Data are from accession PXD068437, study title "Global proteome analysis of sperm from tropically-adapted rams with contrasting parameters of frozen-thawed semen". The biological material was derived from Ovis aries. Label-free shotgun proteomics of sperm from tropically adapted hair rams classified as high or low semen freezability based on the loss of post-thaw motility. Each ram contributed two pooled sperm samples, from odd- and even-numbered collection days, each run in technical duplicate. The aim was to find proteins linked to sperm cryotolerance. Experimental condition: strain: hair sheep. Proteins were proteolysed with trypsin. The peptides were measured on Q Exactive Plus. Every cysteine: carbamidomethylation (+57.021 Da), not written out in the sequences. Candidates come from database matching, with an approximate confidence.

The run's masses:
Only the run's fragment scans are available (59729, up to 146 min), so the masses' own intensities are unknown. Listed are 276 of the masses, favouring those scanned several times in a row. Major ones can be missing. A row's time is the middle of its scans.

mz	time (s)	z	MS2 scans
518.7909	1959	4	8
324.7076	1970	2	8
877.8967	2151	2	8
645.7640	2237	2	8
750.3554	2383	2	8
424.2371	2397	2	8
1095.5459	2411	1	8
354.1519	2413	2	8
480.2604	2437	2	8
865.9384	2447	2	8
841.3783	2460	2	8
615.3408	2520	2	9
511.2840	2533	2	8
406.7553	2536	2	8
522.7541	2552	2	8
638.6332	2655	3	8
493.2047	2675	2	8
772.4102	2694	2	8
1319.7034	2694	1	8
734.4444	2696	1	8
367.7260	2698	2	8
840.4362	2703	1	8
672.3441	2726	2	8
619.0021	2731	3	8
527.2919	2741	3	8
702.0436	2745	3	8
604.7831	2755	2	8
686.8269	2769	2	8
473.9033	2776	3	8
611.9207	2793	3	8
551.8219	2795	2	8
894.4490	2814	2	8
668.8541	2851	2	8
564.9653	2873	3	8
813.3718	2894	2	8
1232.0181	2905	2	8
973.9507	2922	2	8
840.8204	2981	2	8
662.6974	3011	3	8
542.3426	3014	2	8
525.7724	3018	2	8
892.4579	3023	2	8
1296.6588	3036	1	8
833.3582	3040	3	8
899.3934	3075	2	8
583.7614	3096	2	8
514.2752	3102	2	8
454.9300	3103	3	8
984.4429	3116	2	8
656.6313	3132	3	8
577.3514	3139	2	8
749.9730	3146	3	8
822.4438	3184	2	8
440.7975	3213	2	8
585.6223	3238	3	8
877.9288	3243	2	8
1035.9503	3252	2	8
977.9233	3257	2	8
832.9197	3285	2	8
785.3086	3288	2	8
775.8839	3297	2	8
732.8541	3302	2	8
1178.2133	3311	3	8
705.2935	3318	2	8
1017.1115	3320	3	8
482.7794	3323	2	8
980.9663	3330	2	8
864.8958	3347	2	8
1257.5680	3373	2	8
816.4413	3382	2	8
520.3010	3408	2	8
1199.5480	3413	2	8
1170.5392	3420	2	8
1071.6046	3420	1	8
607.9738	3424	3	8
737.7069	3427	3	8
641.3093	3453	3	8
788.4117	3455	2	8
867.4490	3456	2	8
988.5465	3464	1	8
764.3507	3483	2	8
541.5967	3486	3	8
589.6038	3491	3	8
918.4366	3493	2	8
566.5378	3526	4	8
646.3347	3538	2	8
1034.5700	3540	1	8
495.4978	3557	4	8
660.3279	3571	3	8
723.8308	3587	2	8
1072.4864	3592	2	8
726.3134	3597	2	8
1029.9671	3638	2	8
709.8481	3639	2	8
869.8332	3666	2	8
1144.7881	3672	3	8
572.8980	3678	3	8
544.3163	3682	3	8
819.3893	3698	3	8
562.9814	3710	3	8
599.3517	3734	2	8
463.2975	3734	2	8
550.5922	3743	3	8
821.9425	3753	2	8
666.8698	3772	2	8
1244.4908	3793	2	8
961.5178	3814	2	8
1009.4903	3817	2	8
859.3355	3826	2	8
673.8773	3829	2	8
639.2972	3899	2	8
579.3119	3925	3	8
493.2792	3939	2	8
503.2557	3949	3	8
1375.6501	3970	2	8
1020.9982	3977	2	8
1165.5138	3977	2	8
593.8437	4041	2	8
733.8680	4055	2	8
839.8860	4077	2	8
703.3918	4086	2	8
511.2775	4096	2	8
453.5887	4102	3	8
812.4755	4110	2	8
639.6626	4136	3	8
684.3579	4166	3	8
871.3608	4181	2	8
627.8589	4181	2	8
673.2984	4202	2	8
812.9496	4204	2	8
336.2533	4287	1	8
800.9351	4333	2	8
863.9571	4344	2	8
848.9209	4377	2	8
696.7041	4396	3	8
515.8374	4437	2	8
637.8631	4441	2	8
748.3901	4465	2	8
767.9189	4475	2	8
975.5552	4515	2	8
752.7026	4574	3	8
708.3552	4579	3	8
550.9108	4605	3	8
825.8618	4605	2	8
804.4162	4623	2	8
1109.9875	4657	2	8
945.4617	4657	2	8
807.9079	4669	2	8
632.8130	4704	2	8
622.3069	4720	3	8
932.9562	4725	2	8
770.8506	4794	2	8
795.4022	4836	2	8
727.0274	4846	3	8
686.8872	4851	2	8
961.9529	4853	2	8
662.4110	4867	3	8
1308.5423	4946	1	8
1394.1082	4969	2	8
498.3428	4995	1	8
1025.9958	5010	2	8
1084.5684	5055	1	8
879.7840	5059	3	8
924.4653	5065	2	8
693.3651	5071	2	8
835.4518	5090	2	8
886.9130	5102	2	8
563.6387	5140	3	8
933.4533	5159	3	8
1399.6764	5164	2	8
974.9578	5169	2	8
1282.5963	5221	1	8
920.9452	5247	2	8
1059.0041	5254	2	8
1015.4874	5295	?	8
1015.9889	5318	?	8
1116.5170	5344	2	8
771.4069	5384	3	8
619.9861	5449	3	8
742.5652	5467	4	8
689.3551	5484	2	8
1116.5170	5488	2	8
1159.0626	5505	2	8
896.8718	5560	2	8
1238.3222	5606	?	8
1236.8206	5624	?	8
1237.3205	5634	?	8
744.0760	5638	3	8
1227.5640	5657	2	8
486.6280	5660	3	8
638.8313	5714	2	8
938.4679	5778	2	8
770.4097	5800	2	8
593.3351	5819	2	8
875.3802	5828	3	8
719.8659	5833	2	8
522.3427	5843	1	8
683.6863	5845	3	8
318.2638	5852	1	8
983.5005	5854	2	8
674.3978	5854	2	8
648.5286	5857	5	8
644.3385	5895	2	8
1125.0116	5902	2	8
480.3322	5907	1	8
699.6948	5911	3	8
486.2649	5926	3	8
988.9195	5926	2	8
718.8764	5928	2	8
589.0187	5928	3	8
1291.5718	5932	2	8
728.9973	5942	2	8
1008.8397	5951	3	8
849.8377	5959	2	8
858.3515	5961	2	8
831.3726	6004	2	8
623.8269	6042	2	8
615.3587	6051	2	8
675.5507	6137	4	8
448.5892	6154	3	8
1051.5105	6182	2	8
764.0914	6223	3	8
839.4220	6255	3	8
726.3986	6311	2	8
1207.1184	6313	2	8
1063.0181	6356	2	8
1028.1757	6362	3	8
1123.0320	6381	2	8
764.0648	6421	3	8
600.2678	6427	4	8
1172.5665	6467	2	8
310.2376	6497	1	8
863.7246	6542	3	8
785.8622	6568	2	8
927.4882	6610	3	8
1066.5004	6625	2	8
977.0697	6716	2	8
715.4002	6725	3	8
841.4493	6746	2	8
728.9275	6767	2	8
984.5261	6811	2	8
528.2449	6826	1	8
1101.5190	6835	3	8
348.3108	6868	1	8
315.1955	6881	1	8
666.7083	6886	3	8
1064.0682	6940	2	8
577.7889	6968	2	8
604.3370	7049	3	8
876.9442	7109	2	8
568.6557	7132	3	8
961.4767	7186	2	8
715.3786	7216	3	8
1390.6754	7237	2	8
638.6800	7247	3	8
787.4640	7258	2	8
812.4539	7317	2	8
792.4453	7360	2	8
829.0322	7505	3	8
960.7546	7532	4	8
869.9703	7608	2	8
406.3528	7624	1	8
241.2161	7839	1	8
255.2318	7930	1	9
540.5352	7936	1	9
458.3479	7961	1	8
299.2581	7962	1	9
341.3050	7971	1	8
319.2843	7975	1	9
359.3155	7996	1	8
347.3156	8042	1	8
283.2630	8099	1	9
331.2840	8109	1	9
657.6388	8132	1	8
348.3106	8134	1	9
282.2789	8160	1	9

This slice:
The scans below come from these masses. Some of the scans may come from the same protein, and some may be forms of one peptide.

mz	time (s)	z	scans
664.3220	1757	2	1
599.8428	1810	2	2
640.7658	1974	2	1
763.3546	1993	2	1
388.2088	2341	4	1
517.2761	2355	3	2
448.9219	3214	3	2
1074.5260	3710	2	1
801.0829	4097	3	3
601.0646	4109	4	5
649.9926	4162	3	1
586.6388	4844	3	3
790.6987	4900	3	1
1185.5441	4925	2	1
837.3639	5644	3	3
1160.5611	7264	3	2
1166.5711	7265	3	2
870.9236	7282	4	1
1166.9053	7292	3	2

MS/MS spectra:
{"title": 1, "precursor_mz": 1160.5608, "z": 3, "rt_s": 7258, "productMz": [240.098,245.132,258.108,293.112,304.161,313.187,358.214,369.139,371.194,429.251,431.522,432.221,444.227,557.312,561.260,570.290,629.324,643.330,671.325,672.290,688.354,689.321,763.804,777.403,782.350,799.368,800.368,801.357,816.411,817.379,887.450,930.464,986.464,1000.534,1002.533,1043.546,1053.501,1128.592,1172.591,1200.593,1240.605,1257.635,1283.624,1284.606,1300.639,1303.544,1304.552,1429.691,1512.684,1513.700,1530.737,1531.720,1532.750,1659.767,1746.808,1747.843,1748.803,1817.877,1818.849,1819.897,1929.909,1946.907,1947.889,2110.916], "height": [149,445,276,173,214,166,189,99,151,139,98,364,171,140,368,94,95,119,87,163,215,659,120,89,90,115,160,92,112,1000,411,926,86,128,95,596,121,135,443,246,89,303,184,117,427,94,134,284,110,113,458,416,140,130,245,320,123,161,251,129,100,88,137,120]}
Best hit: MIIAQMQALQELYEASETEQELLQQEQER
Conf.: confident
From: Coiled-coil domain containing 136 (CCDC136, A0AC11DPZ9)
Fragment ions: 240.098 internal QE-H2O, 245.132 b2, 258.108 internal QE, 293.112 internal YE, 304.161 y2, 313.187 internal IAQ, 358.214 b3, 371.194 internal LQE, 429.251 b4, 432.221 y3, 444.227 internal IAQM, 557.312 b5, 561.260 y4, 671.325 b6-NH3, 672.290 y5-NH3, 688.354 b6, 689.321 y5, 816.411 b7, 817.379 y6, 887.450 b8, 930.464 y7, 1000.534 b9, 1043.546 y8, 1128.592 b10, 1172.591 y9, 1240.605 b11-NH3, 1257.635 b11, 1283.624 y10-NH3, 1300.639 y10, 1429.691 y11, 1513.700 y12-NH3, 1530.737 y12, 1659.767 y13, 1746.808 y14, 1946.907 y16

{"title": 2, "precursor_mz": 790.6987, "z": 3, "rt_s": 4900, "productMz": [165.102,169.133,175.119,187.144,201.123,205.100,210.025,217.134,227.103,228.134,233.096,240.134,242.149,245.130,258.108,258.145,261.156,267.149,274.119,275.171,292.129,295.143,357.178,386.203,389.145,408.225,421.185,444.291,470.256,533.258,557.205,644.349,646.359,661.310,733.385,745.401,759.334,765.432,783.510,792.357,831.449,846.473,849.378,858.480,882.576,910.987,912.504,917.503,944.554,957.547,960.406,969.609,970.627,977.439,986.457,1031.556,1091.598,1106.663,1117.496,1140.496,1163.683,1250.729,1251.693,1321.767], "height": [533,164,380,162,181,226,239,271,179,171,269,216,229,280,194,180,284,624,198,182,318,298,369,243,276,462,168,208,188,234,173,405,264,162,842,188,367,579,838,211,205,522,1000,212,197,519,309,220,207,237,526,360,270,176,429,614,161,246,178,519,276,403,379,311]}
Best hit: LQDLCEVQMLYQGMQEEQK
Conf.: confident
From: Coiled-coil domain containing 136 (CCDC136, A0AC11DPZ9)
Fragment ions: 242.149 b2, 258.145 y2-NH3, 275.171 y2, 357.178 b3, 386.203 y3-H2O, 470.256 b4, 533.258 y4, 661.310 y5, 759.334 b6, 792.357 y6, 849.378 y7, 960.406 y8-NH3, 977.439 y8, 986.457 b8, 1117.496 b9, 1140.496 y9
Further peaks fit a co-eluting peptide: FFGSLPESWASGHSVPVITVVR (3+, m/z 791.42): 175.119 y1, 295.143 b2, 783.510 y7, 882.576 y8, 969.609 y9, 1106.663 y10, 1163.683 y11

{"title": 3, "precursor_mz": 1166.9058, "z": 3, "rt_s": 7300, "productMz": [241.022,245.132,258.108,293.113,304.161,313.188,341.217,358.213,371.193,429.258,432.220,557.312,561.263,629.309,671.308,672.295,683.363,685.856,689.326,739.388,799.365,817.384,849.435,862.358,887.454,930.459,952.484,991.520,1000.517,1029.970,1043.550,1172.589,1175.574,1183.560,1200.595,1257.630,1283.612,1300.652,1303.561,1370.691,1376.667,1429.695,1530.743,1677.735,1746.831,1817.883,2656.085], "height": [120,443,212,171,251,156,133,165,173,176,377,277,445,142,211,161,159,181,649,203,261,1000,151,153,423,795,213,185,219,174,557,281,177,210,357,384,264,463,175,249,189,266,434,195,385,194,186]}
Best hit: MIIAQM(+15.99)QALQELYEASETEQELLQQEQER isolated at M+3
Conf.: fairly confident
From: Coiled-coil domain containing 136 (CCDC136, A0AC11DPZ9)
Fragment ions: 245.132 b2, 258.108 internal QE, 293.113 internal YE, 304.161 y2, 313.188 internal IAQ, 358.213 b3, 371.193 internal LQE, 429.258 b4, 432.220 y3, 557.312 b5, 561.263 y4, 671.308 y5-H2O, 672.295 y5-NH3, 689.326 y5, 799.365 y6-H2O, 817.384 y6, 930.459 y7, 1043.550 y8, 1172.589 y9, 1283.612 y10-NH3, 1300.652 y10, 1429.695 y11, 1530.743 y12, 1746.831 y14, 1817.883 y15

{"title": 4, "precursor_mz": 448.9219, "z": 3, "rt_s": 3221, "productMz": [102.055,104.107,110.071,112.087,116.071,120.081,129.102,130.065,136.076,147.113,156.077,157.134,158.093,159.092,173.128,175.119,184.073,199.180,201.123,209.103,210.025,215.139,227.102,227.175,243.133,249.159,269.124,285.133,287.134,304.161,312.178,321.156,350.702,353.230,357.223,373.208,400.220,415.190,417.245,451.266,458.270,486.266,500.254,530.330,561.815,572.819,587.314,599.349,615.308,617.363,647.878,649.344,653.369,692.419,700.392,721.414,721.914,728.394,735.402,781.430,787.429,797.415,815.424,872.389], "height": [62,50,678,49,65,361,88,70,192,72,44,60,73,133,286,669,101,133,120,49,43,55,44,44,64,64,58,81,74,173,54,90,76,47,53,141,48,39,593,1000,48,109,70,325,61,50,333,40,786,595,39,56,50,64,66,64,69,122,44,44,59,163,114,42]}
Best hit: SLREEISLLER
Conf.: confident
From: Coiled-coil domain containing 136 (CCDC136, A0AC11DPZ9)
Fragment ions: 102.055 immonium E, 112.087 immonium R-NH3, 158.093 y1-NH3, 173.128 a2, 175.119 y1, 199.180 internal LL-CO, 201.123 b2, 215.139 internal EI-CO, 227.175 internal LL, 243.133 internal EI, 287.134 y2-NH3, 304.161 y2, 357.223 b3, 400.220 y3-NH3, 415.190 internal REE, 417.245 y3, 458.270 a4, 486.266 b4, 530.330 y4, 572.819 y9++, 587.314 a5, 599.349 y5-H2O, 615.308 b5, 617.363 y5, 728.394 b6, 787.429 a7, 797.415 b7-H2O, 815.424 b7

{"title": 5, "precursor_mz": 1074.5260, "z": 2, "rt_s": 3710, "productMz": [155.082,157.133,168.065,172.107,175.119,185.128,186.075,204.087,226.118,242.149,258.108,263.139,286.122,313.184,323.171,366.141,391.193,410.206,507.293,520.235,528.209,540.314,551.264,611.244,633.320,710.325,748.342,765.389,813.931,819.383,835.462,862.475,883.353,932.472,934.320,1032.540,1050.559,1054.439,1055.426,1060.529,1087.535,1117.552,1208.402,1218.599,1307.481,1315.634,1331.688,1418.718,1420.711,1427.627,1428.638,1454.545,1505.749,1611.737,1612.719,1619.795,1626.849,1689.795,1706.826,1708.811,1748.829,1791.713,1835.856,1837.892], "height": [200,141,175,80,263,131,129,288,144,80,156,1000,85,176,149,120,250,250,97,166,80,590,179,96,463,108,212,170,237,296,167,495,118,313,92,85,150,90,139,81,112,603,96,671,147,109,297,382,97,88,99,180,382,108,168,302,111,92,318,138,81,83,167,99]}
Best hit: ALQESNSSLTGQLADLESER
Conf.: confident
From: Coiled-coil domain containing 136 (CCDC136, A0AC11DPZ9)
Fragment ions: 157.133 a2, 175.119 y1, 185.128 b2, 242.149 internal LQ, 258.108 internal QE, 313.184 b3, 391.193 y3, 520.235 y4, 633.320 y5, 748.342 y6, 819.383 y7, 932.472 y8, 1060.529 y9, 1117.552 y10, 1218.599 y11, 1331.688 y12, 1418.718 y13, 1505.749 y14, 1619.795 y15, 1689.795 y16-NH3, 1706.826 y16, 1835.856 y17

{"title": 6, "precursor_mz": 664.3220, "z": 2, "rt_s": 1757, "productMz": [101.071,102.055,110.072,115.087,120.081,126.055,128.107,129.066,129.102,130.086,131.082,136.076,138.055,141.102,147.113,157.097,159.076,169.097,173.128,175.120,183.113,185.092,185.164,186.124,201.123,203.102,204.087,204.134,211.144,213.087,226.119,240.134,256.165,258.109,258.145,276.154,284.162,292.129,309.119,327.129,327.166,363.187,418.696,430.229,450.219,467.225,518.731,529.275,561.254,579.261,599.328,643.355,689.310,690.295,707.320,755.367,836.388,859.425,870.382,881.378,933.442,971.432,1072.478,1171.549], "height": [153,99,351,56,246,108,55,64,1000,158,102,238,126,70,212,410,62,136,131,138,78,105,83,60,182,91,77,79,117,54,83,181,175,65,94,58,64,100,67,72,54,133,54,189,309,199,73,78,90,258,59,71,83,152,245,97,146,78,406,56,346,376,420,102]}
Best hit: GVVTTYQESSEK
Conf.: confident
From: Coiled-coil domain containing 136 (CCDC136, A0AC11DPZ9)
Fragment ions: 101.071 immonium Q, 102.055 immonium E, 129.102 a2, 130.086 y1-NH3, 136.076 immonium Y, 147.113 y1, 157.097 b2, 173.128 internal VT-CO, 183.113 internal VT-H2O, 185.092 internal TT-H2O, 201.123 internal VT, 203.102 internal TT, 256.165 b3, 258.109 internal QE, 258.145 y2-H2O, 276.154 y2, 292.129 internal YQ, 363.187 y3, 450.219 y4, 561.254 y5-H2O, 579.261 y5, 689.310 y6-H2O, 690.295 y6-NH3, 707.320 y6, 870.382 y7, 971.432 y8, 1072.478 y9, 1171.549 y10

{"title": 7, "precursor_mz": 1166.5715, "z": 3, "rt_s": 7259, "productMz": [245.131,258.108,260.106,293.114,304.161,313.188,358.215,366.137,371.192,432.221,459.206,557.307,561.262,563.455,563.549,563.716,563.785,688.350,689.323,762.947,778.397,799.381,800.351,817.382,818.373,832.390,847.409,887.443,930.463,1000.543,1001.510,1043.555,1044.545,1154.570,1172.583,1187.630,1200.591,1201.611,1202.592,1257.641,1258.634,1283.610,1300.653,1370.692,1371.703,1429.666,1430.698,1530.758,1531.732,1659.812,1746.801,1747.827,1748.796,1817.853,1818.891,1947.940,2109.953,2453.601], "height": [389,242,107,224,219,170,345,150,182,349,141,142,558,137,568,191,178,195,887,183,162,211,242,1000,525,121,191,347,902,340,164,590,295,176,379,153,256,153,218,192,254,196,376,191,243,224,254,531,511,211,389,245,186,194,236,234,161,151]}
Best hit: MIIAQM(+15.99)QALQELYEASETEQELLQQEQER isolated at M+2
Conf.: fairly confident
From: Coiled-coil domain containing 136 (CCDC136, A0AC11DPZ9)
Fragment ions: 245.131 b2, 258.108 internal QE, 293.114 internal YE, 304.161 y2, 313.188 internal IAQ, 358.215 b3, 371.192 internal LQE, 432.221 y3, 557.307 b5, 561.262 y4, 689.323 y5, 799.381 y6-H2O, 800.351 y6-NH3, 817.382 y6, 832.390 b7, 930.463 y7, 1043.555 y8, 1154.570 y9-H2O, 1172.583 y9, 1283.610 y10-NH3, 1300.653 y10, 1429.666 y11, 1530.758 y12, 1659.812 y13, 1746.801 y14, 1817.853 y15, 1818.891 b16-H2O, 1947.940 b17-H2O, 2109.953 y17

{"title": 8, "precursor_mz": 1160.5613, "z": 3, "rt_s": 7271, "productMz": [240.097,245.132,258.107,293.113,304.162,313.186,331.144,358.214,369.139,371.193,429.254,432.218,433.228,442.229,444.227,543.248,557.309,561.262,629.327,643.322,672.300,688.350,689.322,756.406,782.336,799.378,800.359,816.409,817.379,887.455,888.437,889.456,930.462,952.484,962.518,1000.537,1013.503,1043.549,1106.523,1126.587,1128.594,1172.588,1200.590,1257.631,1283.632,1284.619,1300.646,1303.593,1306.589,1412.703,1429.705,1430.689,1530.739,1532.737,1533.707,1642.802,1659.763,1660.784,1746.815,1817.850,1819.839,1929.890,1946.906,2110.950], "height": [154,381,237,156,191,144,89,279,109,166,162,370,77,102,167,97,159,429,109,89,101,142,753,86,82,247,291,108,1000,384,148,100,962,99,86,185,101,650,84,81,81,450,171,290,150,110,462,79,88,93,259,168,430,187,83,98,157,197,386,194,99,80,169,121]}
Same precursor as scan 1 and at about the same time. Shared peaks include that scan's y8, y9, y10, y11, y12, y13, y14 and y16.
Best hit: MIIAQMQALQELYEASETEQELLQQEQER
Conf.: confident
From: Coiled-coil domain containing 136 (CCDC136, A0AC11DPZ9)
Fragment ions: 240.097 internal QE-H2O, 245.132 b2, 258.107 internal QE, 293.113 internal YE, 304.162 y2, 313.186 internal IAQ, 331.144 internal AQM, 358.214 b3, 371.193 internal LQE, 429.254 b4, 432.218 y3, 442.229 internal ALQE, 444.227 internal IAQM, 543.248 y4-H2O, 557.309 b5, 561.262 y4, 672.300 y5-NH3, 688.350 b6, 689.322 y5, 799.378 b7-NH3, 800.359 y6-NH3, 816.409 b7, 817.379 y6, 887.455 b8, 930.462 y7, 1000.537 b9, 1043.549 y8, 1128.594 b10, 1172.588 y9, 1257.631 b11, 1283.632 y10-NH3, 1300.646 y10, 1429.705 y11, 1530.739 y12, 1659.763 y13, 1746.815 y14, 1817.850 y15, 1946.906 y16

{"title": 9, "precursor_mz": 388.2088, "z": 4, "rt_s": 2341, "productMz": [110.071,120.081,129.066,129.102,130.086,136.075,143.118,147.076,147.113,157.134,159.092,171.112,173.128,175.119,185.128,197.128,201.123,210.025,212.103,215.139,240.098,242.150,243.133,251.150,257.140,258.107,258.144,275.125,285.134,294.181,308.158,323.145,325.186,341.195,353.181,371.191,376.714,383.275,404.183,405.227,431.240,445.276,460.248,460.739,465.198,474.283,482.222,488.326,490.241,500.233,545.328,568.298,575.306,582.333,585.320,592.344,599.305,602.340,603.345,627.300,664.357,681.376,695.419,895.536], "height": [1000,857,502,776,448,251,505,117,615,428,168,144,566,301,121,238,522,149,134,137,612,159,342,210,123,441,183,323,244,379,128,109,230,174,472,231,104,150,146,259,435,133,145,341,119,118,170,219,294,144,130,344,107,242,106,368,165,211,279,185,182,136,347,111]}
Best hit: EQLELQGALHHFK
Conf.: confident
From: Coiled-coil domain containing 136 (CCDC136, A0AC11DPZ9)
Fragment ions: 110.071 immonium H, 120.081 immonium F, 129.066 internal GA, 129.102 y1-H2O, 130.086 y1-NH3, 147.113 y1, 157.134 internal AL-CO, 185.128 internal AL, 215.139 internal LE-CO, 240.098 b2-H2O, 242.150 internal QL, 243.133 internal LE, 251.150 internal LH, 257.140 internal HF-CO, 258.107 b2, 275.125 internal HH, 285.134 internal HF, 294.181 y2, 341.195 y5++, 353.181 b3-H2O, 371.191 b3, 376.714 y6++, 405.227 y7++, 431.240 y3, 460.739 y8-NH3++, 482.222 b4-H2O, 500.233 b4, 568.298 y4, 664.357 y5-NH3, 681.376 y5

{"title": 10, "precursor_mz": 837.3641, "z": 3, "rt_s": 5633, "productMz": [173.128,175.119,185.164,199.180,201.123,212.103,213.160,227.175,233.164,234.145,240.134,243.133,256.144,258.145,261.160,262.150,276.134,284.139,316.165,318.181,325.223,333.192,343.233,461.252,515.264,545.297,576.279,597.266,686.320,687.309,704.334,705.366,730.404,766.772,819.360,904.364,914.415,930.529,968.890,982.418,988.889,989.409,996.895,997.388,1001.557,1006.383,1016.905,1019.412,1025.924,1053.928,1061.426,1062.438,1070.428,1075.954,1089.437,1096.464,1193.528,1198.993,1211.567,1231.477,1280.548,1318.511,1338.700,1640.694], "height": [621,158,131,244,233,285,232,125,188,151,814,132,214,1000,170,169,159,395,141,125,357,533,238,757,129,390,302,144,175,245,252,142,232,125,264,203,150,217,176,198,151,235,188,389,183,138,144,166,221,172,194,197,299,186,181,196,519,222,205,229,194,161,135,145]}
Best hit: no confident match

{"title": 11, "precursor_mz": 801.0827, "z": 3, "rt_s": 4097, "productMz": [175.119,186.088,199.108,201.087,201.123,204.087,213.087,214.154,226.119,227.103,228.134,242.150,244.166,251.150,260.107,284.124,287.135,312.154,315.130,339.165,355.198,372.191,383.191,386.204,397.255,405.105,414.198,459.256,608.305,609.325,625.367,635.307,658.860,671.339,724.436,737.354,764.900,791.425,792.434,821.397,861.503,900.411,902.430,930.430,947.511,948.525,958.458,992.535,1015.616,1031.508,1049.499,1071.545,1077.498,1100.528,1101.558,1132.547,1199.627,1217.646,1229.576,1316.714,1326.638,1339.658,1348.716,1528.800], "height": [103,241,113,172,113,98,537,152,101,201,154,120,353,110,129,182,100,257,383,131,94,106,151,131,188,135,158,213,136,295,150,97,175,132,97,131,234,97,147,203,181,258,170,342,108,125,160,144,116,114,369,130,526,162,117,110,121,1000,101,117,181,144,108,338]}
Best hit: GGAEVQIFAPDVPQMHVIDHIK
Conf.: confident
From: Glutamine amidotransferase-like class 1 domain-containing protein 3A, mitochondrial (JEQ12_001872, A0A836AG10)
Fragment ions: 186.088 b3, 284.124 internal APD, 287.135 a4, 312.154 internal PDV, 315.130 b4, 383.191 internal APDV, 386.204 a5, 397.255 y3, 414.198 b5, 609.325 y10++, 625.367 y5, 658.860 y11++, 724.436 y6, 764.900 y13++, 992.535 y8, 1199.627 y10-H2O, 1217.646 y10, 1316.714 y11, 1528.800 y13

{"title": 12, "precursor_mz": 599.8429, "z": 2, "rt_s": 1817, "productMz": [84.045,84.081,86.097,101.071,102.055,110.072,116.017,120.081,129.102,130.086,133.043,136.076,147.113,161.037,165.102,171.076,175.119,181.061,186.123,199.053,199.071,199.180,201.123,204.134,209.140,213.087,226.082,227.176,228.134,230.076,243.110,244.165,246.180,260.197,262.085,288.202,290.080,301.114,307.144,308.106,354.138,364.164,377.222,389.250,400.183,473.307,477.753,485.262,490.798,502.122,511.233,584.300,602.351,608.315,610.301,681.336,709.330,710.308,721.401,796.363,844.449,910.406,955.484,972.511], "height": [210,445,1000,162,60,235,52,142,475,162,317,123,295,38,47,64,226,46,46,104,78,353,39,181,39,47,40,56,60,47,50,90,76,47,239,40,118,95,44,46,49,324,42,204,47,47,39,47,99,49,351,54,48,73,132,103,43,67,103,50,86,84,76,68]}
Best hit: LIQNQENIVK
Conf.: confident
From: Coiled-coil domain containing 136 (CCDC136, A0AC11DPZ9)
Fragment ions: 84.045 immonium E-H2O, 84.081 immonium K-NH3, 86.097 immonium L/I, 101.071 immonium Q, 102.055 immonium E, 129.102 y1-H2O, 130.086 y1-NH3, 147.113 y1, 199.180 a2, 227.176 b2, 246.180 y2, 473.307 y4, 477.753 y8-H2O++, 602.351 y5, 844.449 y7, 955.484 y8-NH3, 972.511 y8

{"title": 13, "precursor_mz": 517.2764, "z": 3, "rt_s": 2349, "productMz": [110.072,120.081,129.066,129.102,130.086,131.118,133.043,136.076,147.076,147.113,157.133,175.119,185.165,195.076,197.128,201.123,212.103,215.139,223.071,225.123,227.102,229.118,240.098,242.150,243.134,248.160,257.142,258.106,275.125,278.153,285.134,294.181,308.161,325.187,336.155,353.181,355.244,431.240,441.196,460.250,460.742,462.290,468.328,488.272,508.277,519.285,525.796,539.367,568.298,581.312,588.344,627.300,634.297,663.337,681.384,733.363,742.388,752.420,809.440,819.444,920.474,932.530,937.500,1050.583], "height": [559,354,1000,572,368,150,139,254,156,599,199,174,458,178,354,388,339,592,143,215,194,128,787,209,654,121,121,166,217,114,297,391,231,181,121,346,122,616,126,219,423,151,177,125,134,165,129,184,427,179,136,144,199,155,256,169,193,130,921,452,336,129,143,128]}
The same neutral mass as scan 9, in a different charge state and at about the same time. The peaks in common include scan 9's b2, y1, y2, y3, y4 and y5.
Best hit: EQLELQGALHHFK
Conf.: confident
From: Coiled-coil domain containing 136 (CCDC136, A0AC11DPZ9)
Fragment ions: 110.072 immonium H, 120.081 immonium F, 129.066 internal GA, 129.102 y1-H2O, 130.086 y1-NH3, 147.113 y1, 215.139 internal LE-CO, 225.123 internal LE-H2O, 240.098 b2-H2O, 242.150 internal QL, 243.134 internal LE, 257.142 internal HF-CO, 258.106 b2, 275.125 internal HH, 285.134 internal HF, 294.181 y2, 353.181 b3-H2O, 431.240 y3, 460.742 y8-NH3++, 525.796 y9++, 568.298 y4, 581.312 y10-H2O++, 681.384 y5, 752.420 y6, 809.440 y7, 920.474 y8-NH3, 937.500 y8, 1050.583 y9
Further peaks fit a co-eluting peptide: RVVIACEGNPEVPVHFDK (4+, m/z 517.27): 355.244 b3, 468.328 b4, 539.367 b5, 742.388 y6

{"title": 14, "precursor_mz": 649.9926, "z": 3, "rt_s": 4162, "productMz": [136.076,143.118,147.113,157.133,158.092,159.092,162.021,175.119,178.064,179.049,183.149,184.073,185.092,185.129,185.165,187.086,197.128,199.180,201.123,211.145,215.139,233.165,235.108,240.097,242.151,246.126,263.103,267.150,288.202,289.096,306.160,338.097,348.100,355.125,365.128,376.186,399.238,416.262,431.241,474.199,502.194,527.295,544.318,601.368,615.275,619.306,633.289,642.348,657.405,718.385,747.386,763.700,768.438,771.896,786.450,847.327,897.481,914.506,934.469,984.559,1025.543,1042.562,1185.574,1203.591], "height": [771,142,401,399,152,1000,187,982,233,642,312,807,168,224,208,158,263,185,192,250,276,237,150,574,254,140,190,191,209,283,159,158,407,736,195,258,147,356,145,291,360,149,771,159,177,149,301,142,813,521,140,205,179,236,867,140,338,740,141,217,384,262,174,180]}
Best hit: EQDFLLCQQELQQLR
Conf.: confident
From: Coiled-coil domain containing 136 (CCDC136, A0AC11DPZ9)
Fragment ions: 158.092 y1-NH3, 175.119 y1, 235.108 internal DF-CO, 240.097 b2-H2O, 242.151 internal LQ, 263.103 internal DF, 288.202 y2, 289.096 internal CQ, 355.125 b3-H2O, 376.186 internal DFL, 399.238 y3-NH3, 416.262 y3, 502.194 b4-H2O, 527.295 y4-NH3, 544.318 y4, 615.275 b5-H2O, 633.289 b5, 657.405 y5, 768.438 y6-H2O, 786.450 y6, 897.481 y7-NH3, 914.506 y7, 1025.543 y8-NH3, 1042.562 y8, 1185.574 y9-NH3

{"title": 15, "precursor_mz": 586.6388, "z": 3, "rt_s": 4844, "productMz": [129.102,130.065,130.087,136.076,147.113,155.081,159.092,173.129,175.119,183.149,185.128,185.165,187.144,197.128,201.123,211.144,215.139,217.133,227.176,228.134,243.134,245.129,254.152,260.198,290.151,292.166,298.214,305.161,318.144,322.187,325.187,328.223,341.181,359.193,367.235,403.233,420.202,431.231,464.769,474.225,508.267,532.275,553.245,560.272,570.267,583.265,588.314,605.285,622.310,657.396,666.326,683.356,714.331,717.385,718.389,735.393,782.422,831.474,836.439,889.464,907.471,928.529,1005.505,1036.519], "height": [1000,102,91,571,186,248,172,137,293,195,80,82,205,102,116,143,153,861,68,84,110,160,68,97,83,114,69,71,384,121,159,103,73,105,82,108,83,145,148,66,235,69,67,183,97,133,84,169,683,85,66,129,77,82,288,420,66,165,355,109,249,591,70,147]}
Best hit: YKPGYLEATLNWFR
Conf.: confident
From: Uncharacterized protein (LOC114116700, A0AC11BBZ0)
Fragment ions: 136.076 immonium Y, 159.092 immonium W, 175.119 y1, 292.166 b2, 318.144 internal PGY, 322.187 y2, 431.231 internal PGYL, 508.267 y3, 560.272 internal PGYLE, 605.285 y4-NH3, 622.310 y4, 735.393 y5, 836.439 y6, 889.464 y7-H2O, 907.471 y7, 1005.505 b9-H2O, 1036.519 y8

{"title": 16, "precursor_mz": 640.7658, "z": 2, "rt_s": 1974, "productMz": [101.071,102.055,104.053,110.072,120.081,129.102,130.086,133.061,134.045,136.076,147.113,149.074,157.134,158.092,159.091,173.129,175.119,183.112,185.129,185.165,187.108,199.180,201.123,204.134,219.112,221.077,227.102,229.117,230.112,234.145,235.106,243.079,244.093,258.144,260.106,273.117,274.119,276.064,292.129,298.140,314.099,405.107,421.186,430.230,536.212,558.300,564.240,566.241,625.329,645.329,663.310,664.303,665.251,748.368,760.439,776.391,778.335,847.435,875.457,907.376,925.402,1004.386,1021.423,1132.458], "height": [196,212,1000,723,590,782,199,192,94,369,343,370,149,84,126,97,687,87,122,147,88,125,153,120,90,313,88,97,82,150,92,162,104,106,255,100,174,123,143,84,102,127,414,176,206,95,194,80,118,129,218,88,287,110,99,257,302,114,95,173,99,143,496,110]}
Best hit: MQNELEDMDR
Conf.: confident
From: Coiled-coil domain containing 136 (CCDC136, A0AC11DPZ9)
Fragment ions: 101.071 immonium Q, 102.055 immonium E, 104.053 immonium M, 158.092 y1-NH3, 175.119 y1, 243.079 b2-NH3, 260.106 b2, 273.117 y2-NH3, 421.186 y3, 536.212 y4, 566.241 y9-H2O++, 665.251 y5, 778.335 y6, 907.376 y7, 1004.386 y8-NH3, 1021.423 y8, 1132.458 y9-NH3

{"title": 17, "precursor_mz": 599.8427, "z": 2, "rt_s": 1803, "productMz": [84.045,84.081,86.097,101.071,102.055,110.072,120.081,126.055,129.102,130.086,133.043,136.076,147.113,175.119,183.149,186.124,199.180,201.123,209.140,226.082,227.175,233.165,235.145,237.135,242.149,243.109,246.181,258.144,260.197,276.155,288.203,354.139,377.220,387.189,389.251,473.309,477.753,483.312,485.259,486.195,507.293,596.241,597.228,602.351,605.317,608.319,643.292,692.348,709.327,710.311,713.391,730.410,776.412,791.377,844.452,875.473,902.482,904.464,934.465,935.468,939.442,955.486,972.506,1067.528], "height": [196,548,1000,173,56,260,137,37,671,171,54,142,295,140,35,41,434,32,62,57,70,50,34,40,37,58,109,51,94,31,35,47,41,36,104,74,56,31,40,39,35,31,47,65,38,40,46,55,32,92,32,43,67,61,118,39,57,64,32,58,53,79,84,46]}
The same precursor as scan 12 and at about the same time. Recurring here: that scan's b2, y1, y2, y4, y5, y7 and y8.
Best hit: LIQNQENIVK
Conf.: confident
From: Coiled-coil domain containing 136 (CCDC136, A0AC11DPZ9)
Fragment ions: 84.045 immonium E-H2O, 84.081 immonium K-NH3, 86.097 immonium L/I, 101.071 immonium Q, 102.055 immonium E, 129.102 y1-H2O, 130.086 y1-NH3, 147.113 y1, 199.180 a2, 227.175 b2, 246.181 y2, 473.309 y4, 477.753 y8-H2O++, 486.195 internal NQEN, 602.351 y5, 730.410 y6, 844.452 y7, 955.486 y8-NH3, 972.506 y8

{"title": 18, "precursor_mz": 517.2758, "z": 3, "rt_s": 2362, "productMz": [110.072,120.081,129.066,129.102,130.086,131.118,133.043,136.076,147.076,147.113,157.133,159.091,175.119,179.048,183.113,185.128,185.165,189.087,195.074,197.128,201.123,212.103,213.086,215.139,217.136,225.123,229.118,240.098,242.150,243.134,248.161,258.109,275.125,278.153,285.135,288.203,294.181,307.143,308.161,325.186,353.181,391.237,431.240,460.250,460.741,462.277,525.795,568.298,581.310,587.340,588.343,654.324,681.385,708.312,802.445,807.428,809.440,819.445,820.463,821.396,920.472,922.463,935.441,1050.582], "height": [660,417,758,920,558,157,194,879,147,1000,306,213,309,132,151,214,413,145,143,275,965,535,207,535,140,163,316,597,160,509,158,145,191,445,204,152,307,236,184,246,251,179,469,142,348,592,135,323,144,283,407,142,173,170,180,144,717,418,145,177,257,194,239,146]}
The same neutral mass as scan 9, in a different charge state and at about the same time. Shared peaks include scan 9's b2, y1, y2, y3, y4 and y5.
Best hit: EQLELQGALHHFK
Conf.: confident
From: Coiled-coil domain containing 136 (CCDC136, A0AC11DPZ9)
Fragment ions: 110.072 immonium H, 120.081 immonium F, 129.102 y1-H2O, 130.086 y1-NH3, 147.113 y1, 240.098 b2-H2O, 242.150 internal GAL, 258.109 b2, 294.181 y2, 353.181 b3-H2O, 431.240 y3, 460.741 y8-NH3++, 525.795 y9++, 568.298 y4, 581.310 y10-H2O++, 681.385 y5, 809.440 y7, 920.472 y8-NH3, 1050.582 y9

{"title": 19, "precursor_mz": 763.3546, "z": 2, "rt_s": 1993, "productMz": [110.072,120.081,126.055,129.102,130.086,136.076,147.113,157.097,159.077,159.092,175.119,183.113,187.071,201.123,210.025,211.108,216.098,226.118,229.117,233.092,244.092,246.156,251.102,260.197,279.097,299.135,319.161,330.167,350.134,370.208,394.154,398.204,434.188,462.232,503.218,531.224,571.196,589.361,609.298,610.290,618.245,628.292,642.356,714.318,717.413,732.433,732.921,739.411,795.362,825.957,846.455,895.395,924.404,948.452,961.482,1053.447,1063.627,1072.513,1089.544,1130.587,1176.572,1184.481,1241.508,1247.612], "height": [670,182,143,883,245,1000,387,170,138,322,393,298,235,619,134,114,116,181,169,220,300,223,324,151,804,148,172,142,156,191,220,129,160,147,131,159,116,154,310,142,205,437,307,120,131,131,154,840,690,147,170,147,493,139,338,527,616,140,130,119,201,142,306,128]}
Best hit: YDASQDEQSELLK
Conf.: confident
From: Coiled-coil domain containing 136 (CCDC136, A0AC11DPZ9)
Fragment ions: 129.102 y1-H2O, 130.086 y1-NH3, 136.076 immonium Y, 147.113 y1, 251.102 a2, 260.197 y2, 279.097 b2, 330.167 internal SEL, 350.134 b3, 717.413 y6, 846.455 y7, 961.482 y8, 1072.513 y9-NH3, 1089.544 y9, 1176.572 y10, 1247.612 y11

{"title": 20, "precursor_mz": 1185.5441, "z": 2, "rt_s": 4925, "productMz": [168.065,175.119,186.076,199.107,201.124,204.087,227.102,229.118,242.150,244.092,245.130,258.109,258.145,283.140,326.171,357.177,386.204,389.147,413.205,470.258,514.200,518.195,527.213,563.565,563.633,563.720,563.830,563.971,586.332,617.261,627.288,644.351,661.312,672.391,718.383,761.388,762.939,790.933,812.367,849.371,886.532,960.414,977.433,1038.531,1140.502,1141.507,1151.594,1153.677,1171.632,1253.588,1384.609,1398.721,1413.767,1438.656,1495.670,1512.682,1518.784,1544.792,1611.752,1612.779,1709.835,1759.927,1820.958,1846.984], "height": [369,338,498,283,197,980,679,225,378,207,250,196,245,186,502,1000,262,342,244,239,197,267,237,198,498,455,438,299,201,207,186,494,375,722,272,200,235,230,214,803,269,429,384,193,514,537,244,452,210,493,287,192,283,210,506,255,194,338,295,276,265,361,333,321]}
The same neutral mass as scan 2, at another charge and at about the same time. Shared peaks include that scan's b2, b3, b4, y5, y7, y8 and y9.
Best hit: LQDLCEVQMLYQGMQEEQK
Conf.: confident
From: Coiled-coil domain containing 136 (CCDC136, A0AC11DPZ9)
Fragment ions: 242.150 b2, 258.145 y2-NH3, 357.177 b3, 386.204 y3-H2O, 389.147 internal DLC, 470.258 b4, 627.288 y10++, 661.312 y5, 849.371 y7, 960.414 y8-NH3, 977.433 y8, 1140.502 y9, 1141.507 y9 M+1, 1253.588 y10, 1384.609 y11, 1495.670 y12-NH3, 1512.682 y12, 1611.752 y13

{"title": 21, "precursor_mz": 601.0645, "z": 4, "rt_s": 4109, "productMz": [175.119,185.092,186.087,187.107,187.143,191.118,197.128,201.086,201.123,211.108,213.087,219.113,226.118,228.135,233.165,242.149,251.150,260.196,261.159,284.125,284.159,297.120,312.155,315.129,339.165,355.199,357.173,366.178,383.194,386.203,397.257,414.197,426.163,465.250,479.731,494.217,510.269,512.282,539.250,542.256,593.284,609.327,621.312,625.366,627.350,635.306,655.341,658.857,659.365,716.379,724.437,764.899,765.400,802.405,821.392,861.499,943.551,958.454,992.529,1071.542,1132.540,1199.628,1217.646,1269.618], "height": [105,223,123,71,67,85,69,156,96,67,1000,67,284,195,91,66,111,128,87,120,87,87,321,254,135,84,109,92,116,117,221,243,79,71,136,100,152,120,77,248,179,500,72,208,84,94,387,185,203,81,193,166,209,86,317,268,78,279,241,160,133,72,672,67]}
Same neutral mass as scan 11, at another charge and at about the same time. Recurring here: scan 11's y3, y5, y6, y8, y10, y10++, y11++ and y13++.
Best hit: GGAEVQIFAPDVPQMHVIDHIK
Conf.: confident
From: Glutamine amidotransferase-like class 1 domain-containing protein 3A, mitochondrial (JEQ12_001872, A0A836AG10)
Fragment ions: 185.092 internal PD-CO, 186.087 b3, 191.118 internal FA-CO, 197.128 internal VP, 201.086 internal AE, 213.087 internal PD, 219.113 internal FA, 226.118 internal PQ, 228.135 internal VQ, 233.165 internal IF-CO, 242.149 y6+++, 251.150 internal HI, 260.196 y2, 261.159 internal IF, 284.125 internal APD, 297.120 b4-H2O, 312.155 internal PDV, 315.129 b4, 366.178 internal IDH, 383.194 internal APDV, 386.203 a5, 397.257 y3, 414.197 b5, 494.217 internal PQMH, 510.269 y13+++, 512.282 y4, 542.256 b6, 593.284 internal PQMHV, 609.327 y10++, 625.366 y5, 655.341 b7, 658.857 y11++, 716.379 y12++, 724.437 y6, 764.899 y13++, 765.400 y13++ M+1, 802.405 b8, 861.499 y7, 992.529 y8, 1199.628 y10-H2O, 1217.646 y10

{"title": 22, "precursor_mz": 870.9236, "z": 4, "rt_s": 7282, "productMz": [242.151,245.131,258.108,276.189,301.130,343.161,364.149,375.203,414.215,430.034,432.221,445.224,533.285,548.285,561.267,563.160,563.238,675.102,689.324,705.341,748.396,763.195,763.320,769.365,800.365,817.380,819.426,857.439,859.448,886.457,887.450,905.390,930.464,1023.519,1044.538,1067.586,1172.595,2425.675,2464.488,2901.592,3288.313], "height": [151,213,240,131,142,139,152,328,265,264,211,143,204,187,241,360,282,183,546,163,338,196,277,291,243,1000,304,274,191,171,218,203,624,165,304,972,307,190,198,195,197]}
Best hit: MIIAQMQALQELYEASETEQELLQQEQER isolated at M+1
Conf.: fairly confident
From: Coiled-coil domain containing 136 (CCDC136, A0AC11DPZ9)
Fragment ions: 245.131 b2, 364.149 internal YEA, 414.215 y3-H2O, 432.221 y3, 561.267 y4, 689.324 y5, 800.365 y6-NH3, 817.380 y6, 887.450 b8, 930.464 y7, 1172.595 y9

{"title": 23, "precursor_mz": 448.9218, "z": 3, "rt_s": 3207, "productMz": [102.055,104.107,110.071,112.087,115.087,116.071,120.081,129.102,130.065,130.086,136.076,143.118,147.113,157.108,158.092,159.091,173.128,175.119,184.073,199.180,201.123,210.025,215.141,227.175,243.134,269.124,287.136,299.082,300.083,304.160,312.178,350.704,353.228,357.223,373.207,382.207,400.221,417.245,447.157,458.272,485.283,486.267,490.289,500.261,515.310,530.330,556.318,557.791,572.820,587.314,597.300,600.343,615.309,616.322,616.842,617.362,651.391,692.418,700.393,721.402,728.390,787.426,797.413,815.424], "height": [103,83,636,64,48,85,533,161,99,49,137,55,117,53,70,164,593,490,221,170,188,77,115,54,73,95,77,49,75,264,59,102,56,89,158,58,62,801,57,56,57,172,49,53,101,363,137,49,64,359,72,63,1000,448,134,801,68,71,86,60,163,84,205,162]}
Same precursor as scan 4 and at about the same time. Shared peaks include scan 4's b6, b7, y1, y2, y3, y4, y5 and y9++.
Best hit: SLREEISLLER
Conf.: confident
From: Coiled-coil domain containing 136 (CCDC136, A0AC11DPZ9)
Fragment ions: 102.055 immonium E, 112.087 immonium R-NH3, 157.108 y1-H2O, 158.092 y1-NH3, 173.128 a2, 175.119 y1, 199.180 internal LL-CO, 201.123 b2, 215.141 internal EI-CO, 227.175 internal LL, 243.134 internal EI, 287.136 y2-NH3, 304.160 y2, 357.223 b3, 400.221 y3-NH3, 417.245 y3, 458.272 a4, 486.267 b4, 530.330 y4, 572.820 y9++, 587.314 a5, 597.300 b5-H2O, 615.309 b5, 617.362 y5, 700.393 a6, 728.390 b6, 787.426 a7, 797.413 b7-H2O, 815.424 b7

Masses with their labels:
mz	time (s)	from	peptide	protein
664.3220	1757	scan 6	GVVTTYQESSEK	CCDC136
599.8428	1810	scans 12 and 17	LIQNQENIVK	CCDC136
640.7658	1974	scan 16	MQNELEDMDR	CCDC136
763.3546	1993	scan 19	YDASQDEQSELLK	CCDC136
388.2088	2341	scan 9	EQLELQGALHHFK	CCDC136
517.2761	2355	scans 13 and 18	EQLELQGALHHFK	CCDC136
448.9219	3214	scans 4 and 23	SLREEISLLER	CCDC136
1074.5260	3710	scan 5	ALQESNSSLTGQLADLESER	CCDC136
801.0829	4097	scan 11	GGAEVQIFAPDVPQMHVIDHIK	Glutamine amidotransferase-like class 1 domain-containing protein 3A, mitochondrial (A0A836AG10)
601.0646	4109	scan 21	GGAEVQIFAPDVPQMHVIDHIK	Glutamine amidotransferase-like class 1 domain-containing protein 3A, mitochondrial (A0A836AG10)
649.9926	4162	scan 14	EQDFLLCQQELQQLR	CCDC136
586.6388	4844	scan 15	YKPGYLEATLNWFR	Uncharacterized protein (A0AC11BBZ0)
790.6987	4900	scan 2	LQDLCEVQMLYQGMQEEQK	CCDC136
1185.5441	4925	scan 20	LQDLCEVQMLYQGMQEEQK	CCDC136
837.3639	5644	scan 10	not assigned	-
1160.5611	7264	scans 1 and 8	MIIAQMQALQELYEASETEQELLQQEQER	CCDC136
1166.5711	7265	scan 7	MIIAQM(+15.99)QALQELYEASETEQELLQQEQER isolated at M+2	CCDC136
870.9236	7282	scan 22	MIIAQMQALQELYEASETEQELLQQEQER isolated at M+1	CCDC136
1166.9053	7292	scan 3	MIIAQM(+15.99)QALQELYEASETEQELLQQEQER isolated at M+3	CCDC136

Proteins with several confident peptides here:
- Scans 1, 2, 3, 4, 5, 6, 7, 8, 9, 12, 13, 14, 16, 17, 18, 19, 20, 22 and 23: 10 peptides of Coiled-coil domain containing 136 (CCDC136, A0AC11DPZ9). These scans cover residues 119-129, 177-186, 241-260, 378-390, 461-472, 505-519, 607-625, 627-649 and 679-707 of its 1144 residues.